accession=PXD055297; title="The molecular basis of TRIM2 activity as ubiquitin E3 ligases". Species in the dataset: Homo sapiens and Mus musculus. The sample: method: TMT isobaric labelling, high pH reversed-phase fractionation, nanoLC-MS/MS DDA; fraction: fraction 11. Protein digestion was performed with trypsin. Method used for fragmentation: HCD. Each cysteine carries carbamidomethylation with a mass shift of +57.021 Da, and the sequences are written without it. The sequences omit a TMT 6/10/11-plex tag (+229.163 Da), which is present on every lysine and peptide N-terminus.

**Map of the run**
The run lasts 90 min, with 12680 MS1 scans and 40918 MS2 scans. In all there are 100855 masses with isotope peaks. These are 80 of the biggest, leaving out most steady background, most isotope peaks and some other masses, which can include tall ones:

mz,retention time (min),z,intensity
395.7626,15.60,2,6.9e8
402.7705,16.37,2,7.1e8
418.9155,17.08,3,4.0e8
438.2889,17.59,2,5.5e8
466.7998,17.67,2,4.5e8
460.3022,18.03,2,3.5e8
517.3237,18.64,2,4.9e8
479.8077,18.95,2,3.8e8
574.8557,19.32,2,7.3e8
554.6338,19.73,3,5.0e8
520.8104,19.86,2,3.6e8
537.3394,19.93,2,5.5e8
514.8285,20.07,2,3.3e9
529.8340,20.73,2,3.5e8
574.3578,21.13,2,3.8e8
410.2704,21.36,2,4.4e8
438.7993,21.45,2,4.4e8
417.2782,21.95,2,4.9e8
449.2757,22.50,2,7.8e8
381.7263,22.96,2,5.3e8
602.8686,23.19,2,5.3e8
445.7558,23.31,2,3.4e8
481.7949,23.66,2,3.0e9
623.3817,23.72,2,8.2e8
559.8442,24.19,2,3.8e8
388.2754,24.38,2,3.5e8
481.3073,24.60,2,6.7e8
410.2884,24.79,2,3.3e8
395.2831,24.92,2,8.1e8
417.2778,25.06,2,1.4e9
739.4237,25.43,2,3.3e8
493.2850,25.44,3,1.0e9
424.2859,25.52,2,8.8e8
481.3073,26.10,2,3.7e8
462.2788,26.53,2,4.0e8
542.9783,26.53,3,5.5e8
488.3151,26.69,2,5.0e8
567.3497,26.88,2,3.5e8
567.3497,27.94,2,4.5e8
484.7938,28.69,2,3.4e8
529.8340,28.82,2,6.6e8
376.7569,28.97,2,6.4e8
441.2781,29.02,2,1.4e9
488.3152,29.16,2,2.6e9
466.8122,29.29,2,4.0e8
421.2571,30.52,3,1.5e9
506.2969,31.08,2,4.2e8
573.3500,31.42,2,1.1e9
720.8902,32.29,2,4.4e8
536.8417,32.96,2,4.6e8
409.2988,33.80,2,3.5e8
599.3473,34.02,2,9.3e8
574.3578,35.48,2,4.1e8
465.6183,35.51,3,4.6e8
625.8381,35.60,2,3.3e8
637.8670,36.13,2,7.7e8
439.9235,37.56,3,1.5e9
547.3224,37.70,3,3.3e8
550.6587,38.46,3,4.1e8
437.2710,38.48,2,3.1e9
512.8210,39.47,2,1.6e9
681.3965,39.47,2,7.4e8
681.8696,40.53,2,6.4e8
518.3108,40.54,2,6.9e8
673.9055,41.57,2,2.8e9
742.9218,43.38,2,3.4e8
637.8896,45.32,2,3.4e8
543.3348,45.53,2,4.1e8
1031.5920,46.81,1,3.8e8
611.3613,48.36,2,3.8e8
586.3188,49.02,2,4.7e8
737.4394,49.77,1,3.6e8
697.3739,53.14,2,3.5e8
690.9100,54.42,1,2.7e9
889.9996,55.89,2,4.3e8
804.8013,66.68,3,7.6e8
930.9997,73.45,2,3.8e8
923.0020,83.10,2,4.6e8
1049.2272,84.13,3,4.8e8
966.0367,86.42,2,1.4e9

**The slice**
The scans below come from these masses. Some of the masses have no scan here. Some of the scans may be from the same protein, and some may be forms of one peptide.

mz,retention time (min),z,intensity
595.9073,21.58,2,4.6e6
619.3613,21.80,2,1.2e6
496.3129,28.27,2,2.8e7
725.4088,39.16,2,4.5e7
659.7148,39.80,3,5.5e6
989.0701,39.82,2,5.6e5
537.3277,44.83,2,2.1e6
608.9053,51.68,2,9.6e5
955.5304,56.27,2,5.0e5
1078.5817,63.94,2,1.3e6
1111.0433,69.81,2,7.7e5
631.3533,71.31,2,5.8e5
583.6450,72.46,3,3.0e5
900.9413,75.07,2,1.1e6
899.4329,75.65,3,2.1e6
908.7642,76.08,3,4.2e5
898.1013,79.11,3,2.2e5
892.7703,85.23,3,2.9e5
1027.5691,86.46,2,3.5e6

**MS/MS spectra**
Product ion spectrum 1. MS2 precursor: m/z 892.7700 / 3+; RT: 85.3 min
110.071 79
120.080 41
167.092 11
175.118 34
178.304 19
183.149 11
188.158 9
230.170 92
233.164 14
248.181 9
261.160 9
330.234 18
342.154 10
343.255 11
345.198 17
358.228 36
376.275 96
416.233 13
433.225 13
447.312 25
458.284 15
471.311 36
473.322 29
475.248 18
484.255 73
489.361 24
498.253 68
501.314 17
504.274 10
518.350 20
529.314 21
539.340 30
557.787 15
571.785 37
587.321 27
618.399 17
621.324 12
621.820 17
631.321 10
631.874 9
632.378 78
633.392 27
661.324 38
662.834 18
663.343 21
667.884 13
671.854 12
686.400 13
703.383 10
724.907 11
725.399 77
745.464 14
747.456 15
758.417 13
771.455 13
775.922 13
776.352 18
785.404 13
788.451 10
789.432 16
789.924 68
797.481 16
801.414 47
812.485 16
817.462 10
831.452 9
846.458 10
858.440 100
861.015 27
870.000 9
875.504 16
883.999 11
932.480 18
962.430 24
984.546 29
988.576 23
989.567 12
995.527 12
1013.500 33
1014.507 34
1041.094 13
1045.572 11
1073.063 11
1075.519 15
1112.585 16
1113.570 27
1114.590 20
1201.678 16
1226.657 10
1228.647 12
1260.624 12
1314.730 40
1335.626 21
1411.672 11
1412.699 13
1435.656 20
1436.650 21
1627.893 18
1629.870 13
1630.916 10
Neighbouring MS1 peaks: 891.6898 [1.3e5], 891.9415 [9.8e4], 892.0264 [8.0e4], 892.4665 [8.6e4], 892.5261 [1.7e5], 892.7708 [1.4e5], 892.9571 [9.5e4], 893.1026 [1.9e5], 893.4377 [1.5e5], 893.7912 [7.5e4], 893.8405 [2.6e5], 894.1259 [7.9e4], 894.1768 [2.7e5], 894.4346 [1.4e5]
Peak annotations: 175.118 = y1+; 661.324 = y6+; 776.352 = y7+; 962.430 = y8+; 1075.519 = y9+; 1435.656 = y12+; 345.198 = b1+; 458.284 = b2+; 587.321 = b3+; 686.400 = b4+; 801.414 = b5+; 858.440 = b6+; 498.253 = b7++; 571.785 = b8++; 621.324 = b9++; 671.854 = b10++; 662.834 = b10-H2O++; 342.154 = GHF internal; 110.071 = H immonium; 120.080 = F immonium; 230.170 = whole tag; 1436.650 = y12+ isotope
Match: DLEVDGHFVTMQIWDTAGQER
Probability correct: 99%

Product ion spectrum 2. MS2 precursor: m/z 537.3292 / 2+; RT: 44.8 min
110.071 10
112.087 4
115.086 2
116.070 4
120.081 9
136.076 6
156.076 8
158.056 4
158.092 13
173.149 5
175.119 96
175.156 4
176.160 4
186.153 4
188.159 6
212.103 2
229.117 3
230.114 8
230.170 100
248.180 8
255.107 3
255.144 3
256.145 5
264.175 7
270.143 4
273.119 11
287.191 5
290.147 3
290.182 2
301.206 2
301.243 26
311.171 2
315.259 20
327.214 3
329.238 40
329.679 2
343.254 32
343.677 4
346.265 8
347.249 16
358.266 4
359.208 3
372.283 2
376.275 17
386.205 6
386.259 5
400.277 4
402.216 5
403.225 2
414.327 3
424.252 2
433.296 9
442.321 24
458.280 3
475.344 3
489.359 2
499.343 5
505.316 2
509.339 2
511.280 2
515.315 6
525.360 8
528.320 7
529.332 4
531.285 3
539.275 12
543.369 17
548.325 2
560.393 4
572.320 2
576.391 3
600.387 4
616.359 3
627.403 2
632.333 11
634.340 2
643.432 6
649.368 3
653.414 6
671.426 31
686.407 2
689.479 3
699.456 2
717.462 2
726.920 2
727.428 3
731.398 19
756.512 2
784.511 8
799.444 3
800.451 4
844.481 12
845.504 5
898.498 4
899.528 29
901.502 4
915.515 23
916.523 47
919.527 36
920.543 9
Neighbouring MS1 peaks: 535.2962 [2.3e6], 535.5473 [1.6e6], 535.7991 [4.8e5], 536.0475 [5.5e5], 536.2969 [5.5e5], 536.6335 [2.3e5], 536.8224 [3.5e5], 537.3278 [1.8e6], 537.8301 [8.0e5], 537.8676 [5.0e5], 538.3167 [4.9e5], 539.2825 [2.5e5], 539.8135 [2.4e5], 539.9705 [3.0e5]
Peak annotations: 175.119 = y1+; 290.147 = y2+; 403.225 = y3+; 531.285 = y4+; 632.333 = y5+; 731.398 = y6+; 343.254 = b1+; 442.321 = b2+; 543.369 = b3+; 671.426 = b4+; 784.511 = b5+; 899.528 = b6+; 158.092 = y1-NH3+; 273.119 = y2-NH3+; 386.205 = y3-NH3+; 525.360 = b3-H2O+; 653.414 = b4-H2O+; 315.259 = a1+; 414.327 = a2+; 643.432 = a4+; 756.512 = a5+; 528.320 = p-H2O++; 112.087 = R-NH3 immonium; 230.170 = whole tag
Match: LVTQLDR
Probability correct: 99%

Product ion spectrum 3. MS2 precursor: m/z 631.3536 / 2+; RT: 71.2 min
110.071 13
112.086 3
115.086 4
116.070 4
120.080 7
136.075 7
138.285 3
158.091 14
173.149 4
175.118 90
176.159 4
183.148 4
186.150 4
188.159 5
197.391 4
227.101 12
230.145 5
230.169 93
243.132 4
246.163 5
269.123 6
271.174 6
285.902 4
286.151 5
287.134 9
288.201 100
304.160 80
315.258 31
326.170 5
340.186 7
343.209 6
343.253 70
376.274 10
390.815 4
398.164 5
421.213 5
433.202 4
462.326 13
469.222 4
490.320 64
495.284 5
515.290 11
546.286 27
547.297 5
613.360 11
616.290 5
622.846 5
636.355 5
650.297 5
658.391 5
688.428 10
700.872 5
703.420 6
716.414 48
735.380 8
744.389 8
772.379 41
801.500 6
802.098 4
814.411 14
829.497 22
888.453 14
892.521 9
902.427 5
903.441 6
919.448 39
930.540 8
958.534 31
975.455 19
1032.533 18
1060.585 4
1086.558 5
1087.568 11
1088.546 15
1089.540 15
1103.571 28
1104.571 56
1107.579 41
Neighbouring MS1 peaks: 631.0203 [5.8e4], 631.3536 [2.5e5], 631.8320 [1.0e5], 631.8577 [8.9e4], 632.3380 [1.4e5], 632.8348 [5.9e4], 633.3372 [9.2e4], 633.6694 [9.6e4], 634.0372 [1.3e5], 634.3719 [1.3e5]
Peak annotations: 175.118 = y1+; 304.160 = y2+; 433.202 = y3+; 546.286 = y4+; 772.379 = y6+; 919.448 = y7+; 343.253 = b1+; 490.320 = b2+; 716.414 = b4+; 829.497 = b5+; 958.534 = b6+; 158.091 = y1-NH3+; 286.151 = y2-H2O+; 287.134 = y2-NH3+; 902.427 = y7-NH3+; 315.258 = a1+; 462.326 = a2+; 801.500 = a5+; 930.540 = a6+; 227.101 = PE internal; 243.132 = EL internal; 340.186 = PEL internal; 112.086 = R-NH3 immonium; 120.080 = F immonium; 230.169 = whole tag
Match: LFPELEER
Probability correct: 99%

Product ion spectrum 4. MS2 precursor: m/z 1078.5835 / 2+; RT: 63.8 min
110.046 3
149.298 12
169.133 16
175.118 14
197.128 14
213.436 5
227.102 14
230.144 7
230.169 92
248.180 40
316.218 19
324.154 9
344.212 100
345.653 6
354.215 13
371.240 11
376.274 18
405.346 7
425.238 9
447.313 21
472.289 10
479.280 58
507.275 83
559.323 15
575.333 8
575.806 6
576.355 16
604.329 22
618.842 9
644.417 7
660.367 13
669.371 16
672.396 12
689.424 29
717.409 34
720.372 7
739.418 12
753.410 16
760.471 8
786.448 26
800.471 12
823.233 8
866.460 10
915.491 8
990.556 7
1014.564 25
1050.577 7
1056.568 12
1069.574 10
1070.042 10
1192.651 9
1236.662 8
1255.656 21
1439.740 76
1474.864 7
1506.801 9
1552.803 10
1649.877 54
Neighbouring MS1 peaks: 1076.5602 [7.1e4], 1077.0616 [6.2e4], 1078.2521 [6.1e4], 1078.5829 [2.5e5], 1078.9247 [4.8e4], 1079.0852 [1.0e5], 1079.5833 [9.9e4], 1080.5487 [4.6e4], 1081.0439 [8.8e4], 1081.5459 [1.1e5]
Peak annotations: 175.118 = y1+; 371.240 = y3+; 472.289 = y4+; 672.396 = y6+; 786.448 = y8+; 915.491 = y9+; 1255.656 = y13+; 1439.740 = y15+; 720.372 = y15++; 1552.803 = y16+; 1649.877 = y17+; 344.212 = b1+; 507.275 = b2+; 604.329 = b3+; 717.409 = b4+; 1069.574 = b8+; 354.215 = y3-NH3+; 316.218 = a1+; 479.280 = a2+; 169.133 = PV-CO internal; 197.128 = PV internal; 230.169 = whole tag
Match: NYPLPSPAATEGGSLTPVR
Probability correct: 99%

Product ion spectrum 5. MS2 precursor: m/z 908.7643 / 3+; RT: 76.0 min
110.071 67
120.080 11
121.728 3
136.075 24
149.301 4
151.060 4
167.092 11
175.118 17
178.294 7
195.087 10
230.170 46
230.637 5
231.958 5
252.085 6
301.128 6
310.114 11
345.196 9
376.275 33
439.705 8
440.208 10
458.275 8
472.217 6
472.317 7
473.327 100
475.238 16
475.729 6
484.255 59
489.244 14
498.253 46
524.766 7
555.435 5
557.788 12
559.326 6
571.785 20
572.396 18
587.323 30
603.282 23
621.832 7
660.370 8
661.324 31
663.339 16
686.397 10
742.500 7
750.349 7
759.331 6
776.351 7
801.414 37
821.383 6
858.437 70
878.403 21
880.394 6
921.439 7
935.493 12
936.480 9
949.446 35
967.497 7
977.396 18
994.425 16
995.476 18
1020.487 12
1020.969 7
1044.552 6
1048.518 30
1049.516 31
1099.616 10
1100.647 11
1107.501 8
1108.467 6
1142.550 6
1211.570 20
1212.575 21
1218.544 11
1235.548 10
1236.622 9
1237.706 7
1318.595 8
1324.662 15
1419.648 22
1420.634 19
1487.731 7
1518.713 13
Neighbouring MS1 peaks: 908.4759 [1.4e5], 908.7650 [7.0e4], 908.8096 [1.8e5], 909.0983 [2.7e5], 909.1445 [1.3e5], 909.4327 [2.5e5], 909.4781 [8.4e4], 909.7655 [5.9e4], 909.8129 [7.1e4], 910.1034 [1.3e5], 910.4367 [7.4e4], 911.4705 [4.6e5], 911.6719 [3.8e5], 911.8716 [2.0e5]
Against scan 1, the neutral mass is about 47.98 Da heavier. Shared peaks include that scan's b4+, b5+, b6+, b7++, b8++, y1+, y6+ and y7+.
Peak annotations: 175.118 = y1+; 489.244 = y4+; 661.324 = y6+; 776.351 = y7+; 994.425 = y8+; 1107.501 = y9+; 1235.548 = y10+; 345.196 = b1+; 458.275 = b2+; 587.323 = b3+; 686.397 = b4+; 801.414 = b5+; 858.437 = b6+; 498.253 = b7++; 1142.550 = b8+; 571.785 = b8++; 472.217 = y4-NH3+; 759.331 = y7-NH3+; 977.396 = y8-NH3+; 1218.544 = y10-NH3+; 1318.595 = y11-CH4SO+; 1419.648 = y12-CH4SO+; 1518.713 = y13-CH4SO+; 1324.662 = b10-H2O+; 559.326 = a3+; 310.114 = DGH internal; 110.071 = H immonium; 120.080 = F immonium; 230.170 = whole tag
Match: DLEVDGHFVTM[+15.9949]QIW[+31.9898]DTAGQER
Probability correct: 90%

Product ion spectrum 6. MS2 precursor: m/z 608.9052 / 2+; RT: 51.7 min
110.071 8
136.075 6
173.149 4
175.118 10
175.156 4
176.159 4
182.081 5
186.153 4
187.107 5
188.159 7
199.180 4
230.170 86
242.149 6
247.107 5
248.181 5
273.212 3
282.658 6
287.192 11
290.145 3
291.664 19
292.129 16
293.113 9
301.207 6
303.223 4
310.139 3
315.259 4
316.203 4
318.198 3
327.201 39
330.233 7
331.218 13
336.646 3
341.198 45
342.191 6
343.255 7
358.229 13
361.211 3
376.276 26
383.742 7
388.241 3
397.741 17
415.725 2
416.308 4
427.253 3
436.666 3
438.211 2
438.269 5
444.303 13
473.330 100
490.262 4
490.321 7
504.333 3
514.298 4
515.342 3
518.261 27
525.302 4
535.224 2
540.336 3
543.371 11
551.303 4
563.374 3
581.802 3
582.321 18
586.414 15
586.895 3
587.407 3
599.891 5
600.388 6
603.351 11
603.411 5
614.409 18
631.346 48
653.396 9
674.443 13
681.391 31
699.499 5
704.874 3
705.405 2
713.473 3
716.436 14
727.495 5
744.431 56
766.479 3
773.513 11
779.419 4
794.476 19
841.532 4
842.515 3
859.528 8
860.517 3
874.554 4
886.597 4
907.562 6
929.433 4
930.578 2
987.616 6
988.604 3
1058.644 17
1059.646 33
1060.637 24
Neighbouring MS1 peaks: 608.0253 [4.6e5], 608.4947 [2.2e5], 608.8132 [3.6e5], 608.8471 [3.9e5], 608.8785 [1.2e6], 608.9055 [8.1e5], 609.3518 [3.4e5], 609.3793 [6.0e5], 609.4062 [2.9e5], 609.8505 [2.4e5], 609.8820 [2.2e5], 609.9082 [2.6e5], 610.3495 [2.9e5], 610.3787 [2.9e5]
Peak annotations: none made
Match: unknown
Part of the spectrum fits: GACLLPK [z=2] - 358.229 = b2+; 376.276 = y1+; 473.330 = y2+; 518.261 = b3+; 586.414 = y3+; 631.346 = b4+; 699.499 = y4+; 744.431 = b5+; 859.528 = y5+

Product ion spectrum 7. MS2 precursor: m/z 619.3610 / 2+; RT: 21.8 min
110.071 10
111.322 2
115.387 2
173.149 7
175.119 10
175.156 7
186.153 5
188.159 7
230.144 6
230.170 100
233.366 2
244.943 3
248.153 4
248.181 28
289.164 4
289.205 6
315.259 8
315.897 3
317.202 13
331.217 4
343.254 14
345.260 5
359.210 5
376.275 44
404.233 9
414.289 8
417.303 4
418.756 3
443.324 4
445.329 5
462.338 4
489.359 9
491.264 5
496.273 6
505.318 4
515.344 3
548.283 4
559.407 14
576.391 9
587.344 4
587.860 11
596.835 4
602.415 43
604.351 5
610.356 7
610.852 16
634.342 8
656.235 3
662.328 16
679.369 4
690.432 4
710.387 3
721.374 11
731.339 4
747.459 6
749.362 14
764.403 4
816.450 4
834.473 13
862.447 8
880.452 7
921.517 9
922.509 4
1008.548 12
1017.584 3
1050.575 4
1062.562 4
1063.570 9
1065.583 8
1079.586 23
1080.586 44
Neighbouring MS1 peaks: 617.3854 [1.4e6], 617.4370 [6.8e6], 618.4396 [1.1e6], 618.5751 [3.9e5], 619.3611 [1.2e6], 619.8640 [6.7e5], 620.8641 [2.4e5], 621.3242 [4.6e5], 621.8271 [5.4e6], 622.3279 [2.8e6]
Peak annotations: 376.275 = y1+; 489.359 = y2+; 576.391 = y3+; 690.432 = y4+; 747.459 = y5+; 921.517 = y7+; 317.202 = b1+; 404.233 = b2+; 491.264 = b3+; 548.283 = b4+; 662.328 = b5+; 749.362 = b6+; 862.447 = b7+; 289.205 = a1+; 610.356 = p-H2O++; 610.852 = p-NH3++; 230.170 = whole tag
Match: SSSGNSLK
Probability correct: 99%

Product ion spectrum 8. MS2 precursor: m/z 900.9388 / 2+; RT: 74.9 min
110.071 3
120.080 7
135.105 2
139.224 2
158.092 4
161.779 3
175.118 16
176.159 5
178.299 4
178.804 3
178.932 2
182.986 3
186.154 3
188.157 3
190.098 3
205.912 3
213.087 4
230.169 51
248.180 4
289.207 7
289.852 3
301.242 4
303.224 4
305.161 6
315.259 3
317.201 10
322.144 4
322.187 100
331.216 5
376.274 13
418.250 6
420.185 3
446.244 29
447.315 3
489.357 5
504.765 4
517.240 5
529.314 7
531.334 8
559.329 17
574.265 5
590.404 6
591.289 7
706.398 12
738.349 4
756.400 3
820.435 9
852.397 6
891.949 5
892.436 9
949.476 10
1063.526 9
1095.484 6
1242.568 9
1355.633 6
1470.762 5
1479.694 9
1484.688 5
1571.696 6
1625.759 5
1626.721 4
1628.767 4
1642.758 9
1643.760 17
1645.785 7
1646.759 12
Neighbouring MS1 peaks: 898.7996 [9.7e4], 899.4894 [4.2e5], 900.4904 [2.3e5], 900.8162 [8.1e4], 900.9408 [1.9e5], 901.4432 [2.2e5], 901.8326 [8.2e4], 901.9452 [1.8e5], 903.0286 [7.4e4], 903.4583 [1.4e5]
Peak annotations: 175.118 = y1+; 322.187 = y2+; 591.289 = y5+; 738.349 = y6+; 852.397 = y7+; 1095.484 = y9+; 1242.568 = y10+; 1355.633 = y11+; 1484.688 = y12+; 317.201 = b1+; 446.244 = b2+; 559.329 = b3+; 706.398 = b4+; 820.435 = b5+; 949.476 = b6+; 1063.526 = b7+; 1479.694 = b11+; 158.092 = y1-NH3+; 305.161 = y2-NH3+; 420.185 = y3-NH3+; 517.240 = y4-NH3+; 574.265 = y5-NH3+; 289.207 = a1+; 418.250 = a2+; 531.334 = a3+; 892.436 = p-NH3++; 213.087 = PD internal; 120.080 = F immonium; 230.169 = whole tag
Match: SEIFNENFGPDFR
Probability correct: 99%

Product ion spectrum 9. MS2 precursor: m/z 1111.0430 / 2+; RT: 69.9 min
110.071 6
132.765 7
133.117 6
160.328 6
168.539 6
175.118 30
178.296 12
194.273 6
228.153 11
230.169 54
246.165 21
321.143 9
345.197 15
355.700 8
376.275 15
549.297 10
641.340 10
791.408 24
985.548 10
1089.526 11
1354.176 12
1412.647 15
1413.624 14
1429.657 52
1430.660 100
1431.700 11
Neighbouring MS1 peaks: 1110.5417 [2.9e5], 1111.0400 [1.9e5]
Peak annotations: none made
Match: unidentified

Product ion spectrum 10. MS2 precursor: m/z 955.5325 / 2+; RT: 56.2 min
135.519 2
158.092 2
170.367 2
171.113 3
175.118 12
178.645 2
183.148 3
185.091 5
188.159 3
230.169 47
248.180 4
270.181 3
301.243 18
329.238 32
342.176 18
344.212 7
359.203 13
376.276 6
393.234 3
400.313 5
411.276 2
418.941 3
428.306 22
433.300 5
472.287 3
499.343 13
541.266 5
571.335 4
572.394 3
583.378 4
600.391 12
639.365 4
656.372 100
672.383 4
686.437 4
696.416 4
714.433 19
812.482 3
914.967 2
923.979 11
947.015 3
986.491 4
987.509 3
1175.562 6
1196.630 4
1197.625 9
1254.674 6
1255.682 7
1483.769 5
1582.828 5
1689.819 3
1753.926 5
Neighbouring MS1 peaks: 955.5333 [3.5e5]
Peak annotations: 175.118 = y1+; 359.203 = y3+; 472.287 = y4+; 656.372 = y6+; 986.491 = y10+; 1196.630 = y12+; 329.238 = b1+; 428.306 = b2+; 499.343 = b3+; 600.391 = b4+; 714.433 = b5+; 158.092 = y1-NH3+; 342.176 = y3-NH3+; 696.416 = b5-H2O+; 301.243 = a1+; 400.313 = a2+; 572.394 = a4+; 686.437 = a5+; 947.015 = p-NH3++; 171.113 = VA internal; 185.091 = PS internal; 230.169 = whole tag
Match: VVATNPIGTGDPSIPSR
Probability correct: 99%

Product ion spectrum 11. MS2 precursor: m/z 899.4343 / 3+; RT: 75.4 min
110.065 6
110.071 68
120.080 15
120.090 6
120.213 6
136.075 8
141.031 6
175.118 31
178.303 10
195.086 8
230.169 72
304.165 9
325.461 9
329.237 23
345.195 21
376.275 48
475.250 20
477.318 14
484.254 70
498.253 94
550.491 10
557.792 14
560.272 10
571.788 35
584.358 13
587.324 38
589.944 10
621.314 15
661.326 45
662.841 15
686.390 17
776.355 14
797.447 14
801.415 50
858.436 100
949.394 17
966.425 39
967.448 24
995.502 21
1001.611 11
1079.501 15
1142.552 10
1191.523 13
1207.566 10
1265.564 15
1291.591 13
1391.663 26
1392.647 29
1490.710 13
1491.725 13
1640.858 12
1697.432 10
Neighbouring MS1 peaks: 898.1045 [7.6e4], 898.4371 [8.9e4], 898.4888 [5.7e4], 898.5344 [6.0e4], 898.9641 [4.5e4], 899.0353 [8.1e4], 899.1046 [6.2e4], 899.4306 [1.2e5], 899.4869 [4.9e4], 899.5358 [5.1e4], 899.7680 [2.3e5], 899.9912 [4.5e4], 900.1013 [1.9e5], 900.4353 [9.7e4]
Compared with scan 1, this peptide measures about 19.99 Da heavier. The peaks in common include that scan's b5+, b6+, b7++, b8++, b9++, y1+, y6+ and y7+.
Peak annotations: 175.118 = y1+; 304.165 = y2+; 560.272 = y5+; 661.326 = y6+; 776.355 = y7+; 966.425 = y8+; 1079.501 = y9+; 1207.566 = y10+; 345.195 = b1+; 587.324 = b3+; 686.390 = b4+; 801.415 = b5+; 858.436 = b6+; 995.502 = b7+; 498.253 = b7++; 1142.552 = b8+; 571.788 = b8++; 621.314 = b9++; 949.394 = y8-NH3+; 1490.710 = y13-CH4SO+; 662.841 = b10-H2O++; 195.086 = GH internal; 110.071 = H immonium; 120.080 = F immonium; 230.169 = whole tag; 1491.725 = y13-CH4SO+ isotope
Match: DLEVDGHFVTM[+15.9949]QIW[+3.9949]DTAGQER
Probability correct: 90%

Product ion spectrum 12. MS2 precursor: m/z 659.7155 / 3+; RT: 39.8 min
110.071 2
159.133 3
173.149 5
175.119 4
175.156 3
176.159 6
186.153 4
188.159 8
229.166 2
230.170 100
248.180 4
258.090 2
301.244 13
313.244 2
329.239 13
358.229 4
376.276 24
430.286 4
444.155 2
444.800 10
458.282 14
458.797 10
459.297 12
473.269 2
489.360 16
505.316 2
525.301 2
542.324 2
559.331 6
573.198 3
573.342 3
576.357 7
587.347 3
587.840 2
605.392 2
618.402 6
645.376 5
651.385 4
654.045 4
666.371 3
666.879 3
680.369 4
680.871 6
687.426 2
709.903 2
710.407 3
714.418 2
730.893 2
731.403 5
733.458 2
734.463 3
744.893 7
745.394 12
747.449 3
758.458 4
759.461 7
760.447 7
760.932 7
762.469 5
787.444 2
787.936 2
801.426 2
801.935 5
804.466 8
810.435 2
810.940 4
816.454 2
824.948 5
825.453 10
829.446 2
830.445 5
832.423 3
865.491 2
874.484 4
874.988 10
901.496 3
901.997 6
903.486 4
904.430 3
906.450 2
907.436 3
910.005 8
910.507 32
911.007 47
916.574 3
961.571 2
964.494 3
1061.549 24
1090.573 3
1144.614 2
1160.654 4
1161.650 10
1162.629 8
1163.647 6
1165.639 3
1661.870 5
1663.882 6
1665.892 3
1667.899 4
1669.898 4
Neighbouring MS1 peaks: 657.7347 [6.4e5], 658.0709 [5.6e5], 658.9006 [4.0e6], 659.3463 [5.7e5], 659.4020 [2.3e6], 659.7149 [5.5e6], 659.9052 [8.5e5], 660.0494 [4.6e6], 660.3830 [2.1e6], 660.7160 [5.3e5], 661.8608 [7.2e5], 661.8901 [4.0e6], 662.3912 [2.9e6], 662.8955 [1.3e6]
Peak annotations: 376.276 = y1+; 489.360 = y2+; 618.402 = y3+; 747.449 = y4+; 804.466 = y5+; 964.494 = y6+; 1061.549 = y7+; 709.903 = y8++; 824.948 = y10++; 329.239 = b1+; 458.282 = b2+; 559.331 = b3+; 916.574 = b4+; 458.797 = b4++; 587.347 = b6++; 680.369 = b8++; 744.893 = b9++; 801.426 = b10++; 787.444 = y5-NH3+; 301.244 = a1+; 430.286 = a2+; 654.045 = p-NH3+++; 444.155 = PCGE internal; 573.198 = PCGEE internal; 230.170 = whole tag; 680.871 = b8++ isotope; 710.407 = y8++ isotope; 745.394 = b9++ isotope; 825.453 = y10++ isotope
Match: VETKPCGEELK
Probability correct: 99%

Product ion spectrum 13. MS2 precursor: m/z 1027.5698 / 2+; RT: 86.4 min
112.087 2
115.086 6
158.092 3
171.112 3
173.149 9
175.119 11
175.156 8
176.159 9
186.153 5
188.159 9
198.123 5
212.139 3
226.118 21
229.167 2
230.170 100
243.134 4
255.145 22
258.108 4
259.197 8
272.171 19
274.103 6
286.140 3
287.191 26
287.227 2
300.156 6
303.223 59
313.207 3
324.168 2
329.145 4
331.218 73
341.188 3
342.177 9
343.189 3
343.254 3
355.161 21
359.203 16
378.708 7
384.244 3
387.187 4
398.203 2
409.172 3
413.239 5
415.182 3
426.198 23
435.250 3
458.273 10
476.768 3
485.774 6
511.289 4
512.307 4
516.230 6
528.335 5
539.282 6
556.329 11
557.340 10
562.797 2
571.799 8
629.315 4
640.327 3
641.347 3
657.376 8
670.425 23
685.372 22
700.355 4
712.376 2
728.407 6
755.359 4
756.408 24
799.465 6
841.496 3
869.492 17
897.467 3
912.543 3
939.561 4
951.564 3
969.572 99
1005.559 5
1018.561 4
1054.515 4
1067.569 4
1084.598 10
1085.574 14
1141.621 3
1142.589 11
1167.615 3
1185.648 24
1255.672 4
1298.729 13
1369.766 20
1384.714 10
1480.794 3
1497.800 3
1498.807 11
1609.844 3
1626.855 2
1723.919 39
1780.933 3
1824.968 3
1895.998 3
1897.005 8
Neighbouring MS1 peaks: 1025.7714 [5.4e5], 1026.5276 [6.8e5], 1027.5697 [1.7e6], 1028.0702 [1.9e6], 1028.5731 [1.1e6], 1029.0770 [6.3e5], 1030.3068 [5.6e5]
Peak annotations: 175.119 = y1+; 272.171 = y2+; 359.203 = y3+; 458.273 = y4+; 557.340 = y5+; 670.425 = y6+; 799.465 = y7+; 912.543 = y8+; 969.572 = y9+; 1084.598 = y10+; 1185.648 = y11+; 1298.729 = y12+; 1369.766 = y13+; 1498.807 = y14+; 1626.855 = y15+; 1723.919 = y16+; 331.218 = b1+; 556.329 = b3+; 685.372 = b4+; 756.408 = b5+; 869.492 = b6+; 1085.574 = b8+; 1142.589 = b9+; 1255.672 = b10+; 1384.714 = b11+; 1497.800 = b12+; 158.092 = y1-NH3+; 255.145 = y2-NH3+; 342.177 = y3-NH3+; 951.564 = y9-H2O+; 1609.844 = y15-NH3+; 303.223 = a1+; 528.335 = a3+; 657.376 = a4+; 841.496 = a6+; 1018.561 = p-H2O++; 171.112 = GL internal; 198.123 = PQ-CO internal; 226.118 = PQ internal; 243.134 = LE internal; 258.108 = QE internal; 274.103 = TDG internal; 286.140 = DGL internal; 300.156 = GLE internal; 329.145 = QEA internal; 355.161 = PQE internal; 387.187 = ITDG internal; 413.239 = GLEI internal; 415.182 = DGLE internal; 426.198 = PQEA internal; 539.282 = PQEAI internal; 640.327 = PQEAIT internal; 112.087 = R-NH3 immonium; 230.170 = whole tag
Match: TPQEAITDGLEIVVSPR
Probability correct: 99%

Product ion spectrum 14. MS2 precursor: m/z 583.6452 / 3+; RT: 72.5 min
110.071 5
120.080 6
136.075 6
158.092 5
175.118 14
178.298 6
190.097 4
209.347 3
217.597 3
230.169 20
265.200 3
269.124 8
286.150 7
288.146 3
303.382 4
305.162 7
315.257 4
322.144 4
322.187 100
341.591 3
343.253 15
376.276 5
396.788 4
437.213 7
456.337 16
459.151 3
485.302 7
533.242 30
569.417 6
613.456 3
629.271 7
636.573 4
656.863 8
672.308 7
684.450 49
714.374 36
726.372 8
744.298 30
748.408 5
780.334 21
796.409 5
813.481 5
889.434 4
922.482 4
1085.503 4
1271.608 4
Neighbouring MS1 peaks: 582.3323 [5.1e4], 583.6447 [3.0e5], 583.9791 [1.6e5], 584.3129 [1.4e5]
Peak annotations: 175.118 = y1+; 322.187 = y2+; 437.213 = y3+; 780.334 = y6+; 533.242 = y8++; 343.253 = b1+; 456.337 = b2+; 569.417 = b3+; 684.450 = b4+; 813.481 = b5+; 485.302 = b6++; 656.863 = b9++; 714.374 = b10++; 158.092 = y1-NH3+; 305.162 = y2-NH3+; 315.257 = a1+; 286.150 = ER internal; 459.151 = PMDD internal; 120.080 = F immonium; 230.169 = whole tag
Match: LLLDERPMDDFR
Probability correct: 99%

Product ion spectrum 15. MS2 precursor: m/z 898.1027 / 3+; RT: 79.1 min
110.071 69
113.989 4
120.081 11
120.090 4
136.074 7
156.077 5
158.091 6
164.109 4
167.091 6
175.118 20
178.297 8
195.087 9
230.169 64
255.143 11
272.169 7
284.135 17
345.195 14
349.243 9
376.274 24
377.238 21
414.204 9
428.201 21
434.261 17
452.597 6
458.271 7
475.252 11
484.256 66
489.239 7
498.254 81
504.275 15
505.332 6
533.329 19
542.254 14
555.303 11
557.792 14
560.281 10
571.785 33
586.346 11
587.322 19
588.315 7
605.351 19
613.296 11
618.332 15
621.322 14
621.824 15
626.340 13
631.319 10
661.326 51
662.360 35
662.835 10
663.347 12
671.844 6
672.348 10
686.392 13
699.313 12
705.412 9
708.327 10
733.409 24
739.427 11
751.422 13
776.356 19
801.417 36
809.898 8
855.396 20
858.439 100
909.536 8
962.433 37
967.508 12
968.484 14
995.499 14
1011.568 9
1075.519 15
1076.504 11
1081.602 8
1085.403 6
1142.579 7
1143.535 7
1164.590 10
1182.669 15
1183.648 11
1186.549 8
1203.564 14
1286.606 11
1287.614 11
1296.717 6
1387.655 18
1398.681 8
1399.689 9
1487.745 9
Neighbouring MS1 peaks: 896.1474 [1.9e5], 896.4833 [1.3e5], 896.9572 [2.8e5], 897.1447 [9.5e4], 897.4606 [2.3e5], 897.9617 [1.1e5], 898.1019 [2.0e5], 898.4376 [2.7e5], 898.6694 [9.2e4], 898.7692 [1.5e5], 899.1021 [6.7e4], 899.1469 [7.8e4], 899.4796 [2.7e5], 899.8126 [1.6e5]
Relative to scan 11, the neutral mass is about 3.99 Da lighter. Recurring here: that scan's b7+, b7++, b8++, b9++, y1+, y5+, y6+ and y7+. Moved by the same mass: scan 11's y8+ to 962.433, y9+ to 1075.519, y10+ to 1203.564.
Peak annotations: 175.118 = y1+; 489.239 = y4+; 560.281 = y5+; 661.326 = y6+; 776.356 = y7+; 962.433 = y8+; 1075.519 = y9+; 1203.564 = y10+; 345.195 = b1+; 587.322 = b3+; 686.392 = b4+; 801.417 = b5+; 858.439 = b6+; 995.499 = b7+; 498.254 = b7++; 1142.579 = b8+; 571.785 = b8++; 621.322 = b9++; 671.844 = b10++; 158.091 = y1-NH3+; 414.204 = y3-H2O+; 1186.549 = y10-NH3+; 1286.606 = y11-CH4SO+; 1387.655 = y12-CH4SO+; 662.835 = b10-H2O++; 967.508 = a7+; 167.091 = GH-CO internal; 195.087 = GH internal; 110.071 = H immonium; 120.081 = F immonium; 230.169 = whole tag; 621.824 = b9++ isotope; 1287.614 = y11-CH4SO+ isotope
Match: DLEVDGHFVTM[+15.9949]QIWDTAGQER
Probability correct: 99%

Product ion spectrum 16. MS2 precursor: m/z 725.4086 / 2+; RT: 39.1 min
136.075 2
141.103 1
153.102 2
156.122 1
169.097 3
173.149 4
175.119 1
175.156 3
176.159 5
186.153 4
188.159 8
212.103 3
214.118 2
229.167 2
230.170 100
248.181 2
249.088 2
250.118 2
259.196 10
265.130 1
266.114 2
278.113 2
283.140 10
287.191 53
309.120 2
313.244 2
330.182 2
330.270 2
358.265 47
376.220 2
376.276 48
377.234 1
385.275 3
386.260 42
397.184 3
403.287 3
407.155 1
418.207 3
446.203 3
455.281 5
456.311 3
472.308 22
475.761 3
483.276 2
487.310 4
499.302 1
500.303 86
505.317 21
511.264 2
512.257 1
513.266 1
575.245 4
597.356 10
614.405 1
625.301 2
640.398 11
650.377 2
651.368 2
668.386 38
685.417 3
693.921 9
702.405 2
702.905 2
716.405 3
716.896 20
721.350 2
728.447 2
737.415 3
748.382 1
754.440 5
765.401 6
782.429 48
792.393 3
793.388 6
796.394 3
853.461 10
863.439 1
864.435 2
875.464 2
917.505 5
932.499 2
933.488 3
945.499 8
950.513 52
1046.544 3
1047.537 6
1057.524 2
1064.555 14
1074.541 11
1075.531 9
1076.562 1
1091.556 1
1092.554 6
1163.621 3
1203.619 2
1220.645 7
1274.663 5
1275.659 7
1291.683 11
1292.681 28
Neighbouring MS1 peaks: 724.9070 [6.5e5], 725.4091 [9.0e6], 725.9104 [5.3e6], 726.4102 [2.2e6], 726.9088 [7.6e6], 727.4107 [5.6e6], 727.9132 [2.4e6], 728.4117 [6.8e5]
Peak annotations: 376.276 = y1+; 505.317 = y2+; 853.461 = y5+; 950.513 = y6+; 475.761 = y6++; 1064.555 = y7+; 1163.621 = y8+; 287.191 = b1+; 386.260 = b2+; 500.303 = b3+; 597.356 = b4+; 668.386 = b5+; 782.429 = b6+; 945.499 = b7+; 1074.541 = b8+; 487.310 = y2-H2O+; 932.499 = y6-H2O+; 933.488 = y6-NH3+; 1046.544 = y7-H2O+; 1047.537 = y7-NH3+; 483.276 = b3-NH3+; 650.377 = b5-H2O+; 651.368 = b5-NH3+; 765.401 = b6-NH3+; 1057.524 = b8-NH3+; 259.196 = a1+; 358.265 = a2+; 472.308 = a3+; 640.398 = a5+; 754.440 = a6+; 917.505 = a7+; 716.405 = p-H2O++; 716.896 = p-NH3++; 141.103 = PA-CO internal; 169.097 = PA internal; 212.103 = NP internal; 214.118 = VN internal; 250.118 = NY-CO internal; 278.113 = NY internal; 283.140 = NPA internal; 397.184 = NPAN internal; 407.155 = NYE internal; 446.203 = PANY internal; 575.245 = PANYE internal; 136.075 = Y immonium; 230.170 = whole tag
Match: GVNPANYEK
Probability correct: 99%

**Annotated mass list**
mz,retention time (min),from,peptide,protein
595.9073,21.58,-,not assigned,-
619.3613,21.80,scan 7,SSSGNSLK,Osbpl9
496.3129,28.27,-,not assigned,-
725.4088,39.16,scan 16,GVNPANYEK,Adprh
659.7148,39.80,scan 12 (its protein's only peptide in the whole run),VETKPCGEELK,Rcl1 (rests on one peptide)
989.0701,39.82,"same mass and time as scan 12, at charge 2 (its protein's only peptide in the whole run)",VETKPCGEELK,Rcl1 (rests on one peptide)
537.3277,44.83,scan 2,LVTQLDR,Pcnx3
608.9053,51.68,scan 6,not assigned,-
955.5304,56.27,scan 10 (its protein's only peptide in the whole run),VVATNPIGTGDPSIPSR,Cntn5 (rests on one peptide)
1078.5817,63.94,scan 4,NYPLPSPAATEGGSLTPVR,Rptor
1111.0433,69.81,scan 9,not assigned,-
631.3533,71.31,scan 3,LFPELEER,Pcnx3
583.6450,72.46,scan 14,LLLDERPMDDFR,Pnma8b
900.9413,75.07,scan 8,SEIFNENFGPDFR,Slc12a2
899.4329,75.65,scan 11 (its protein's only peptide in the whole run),DLEVDGHFVTM[+15.9949]QIW[+3.9949]DTAGQER,Rab9a (rests on one peptide)
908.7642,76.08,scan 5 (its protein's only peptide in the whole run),DLEVDGHFVTM[+15.9949]QIW[+31.9898]DTAGQER,Rab9a (rests on one peptide)
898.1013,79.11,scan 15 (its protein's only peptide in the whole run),DLEVDGHFVTM[+15.9949]QIWDTAGQER,Rab9a (rests on one peptide)
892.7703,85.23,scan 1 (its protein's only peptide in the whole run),DLEVDGHFVTMQIWDTAGQER,Rab9a (rests on one peptide)
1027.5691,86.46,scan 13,TPQEAITDGLEIVVSPR,Rnf2

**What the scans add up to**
- Scans 2 and 3: 2 peptides of Pecanex-like protein 3 (Pcnx3, Q8VI59). These scans cover residues 1017-1024 and 1325-1331 of its 2028 residues.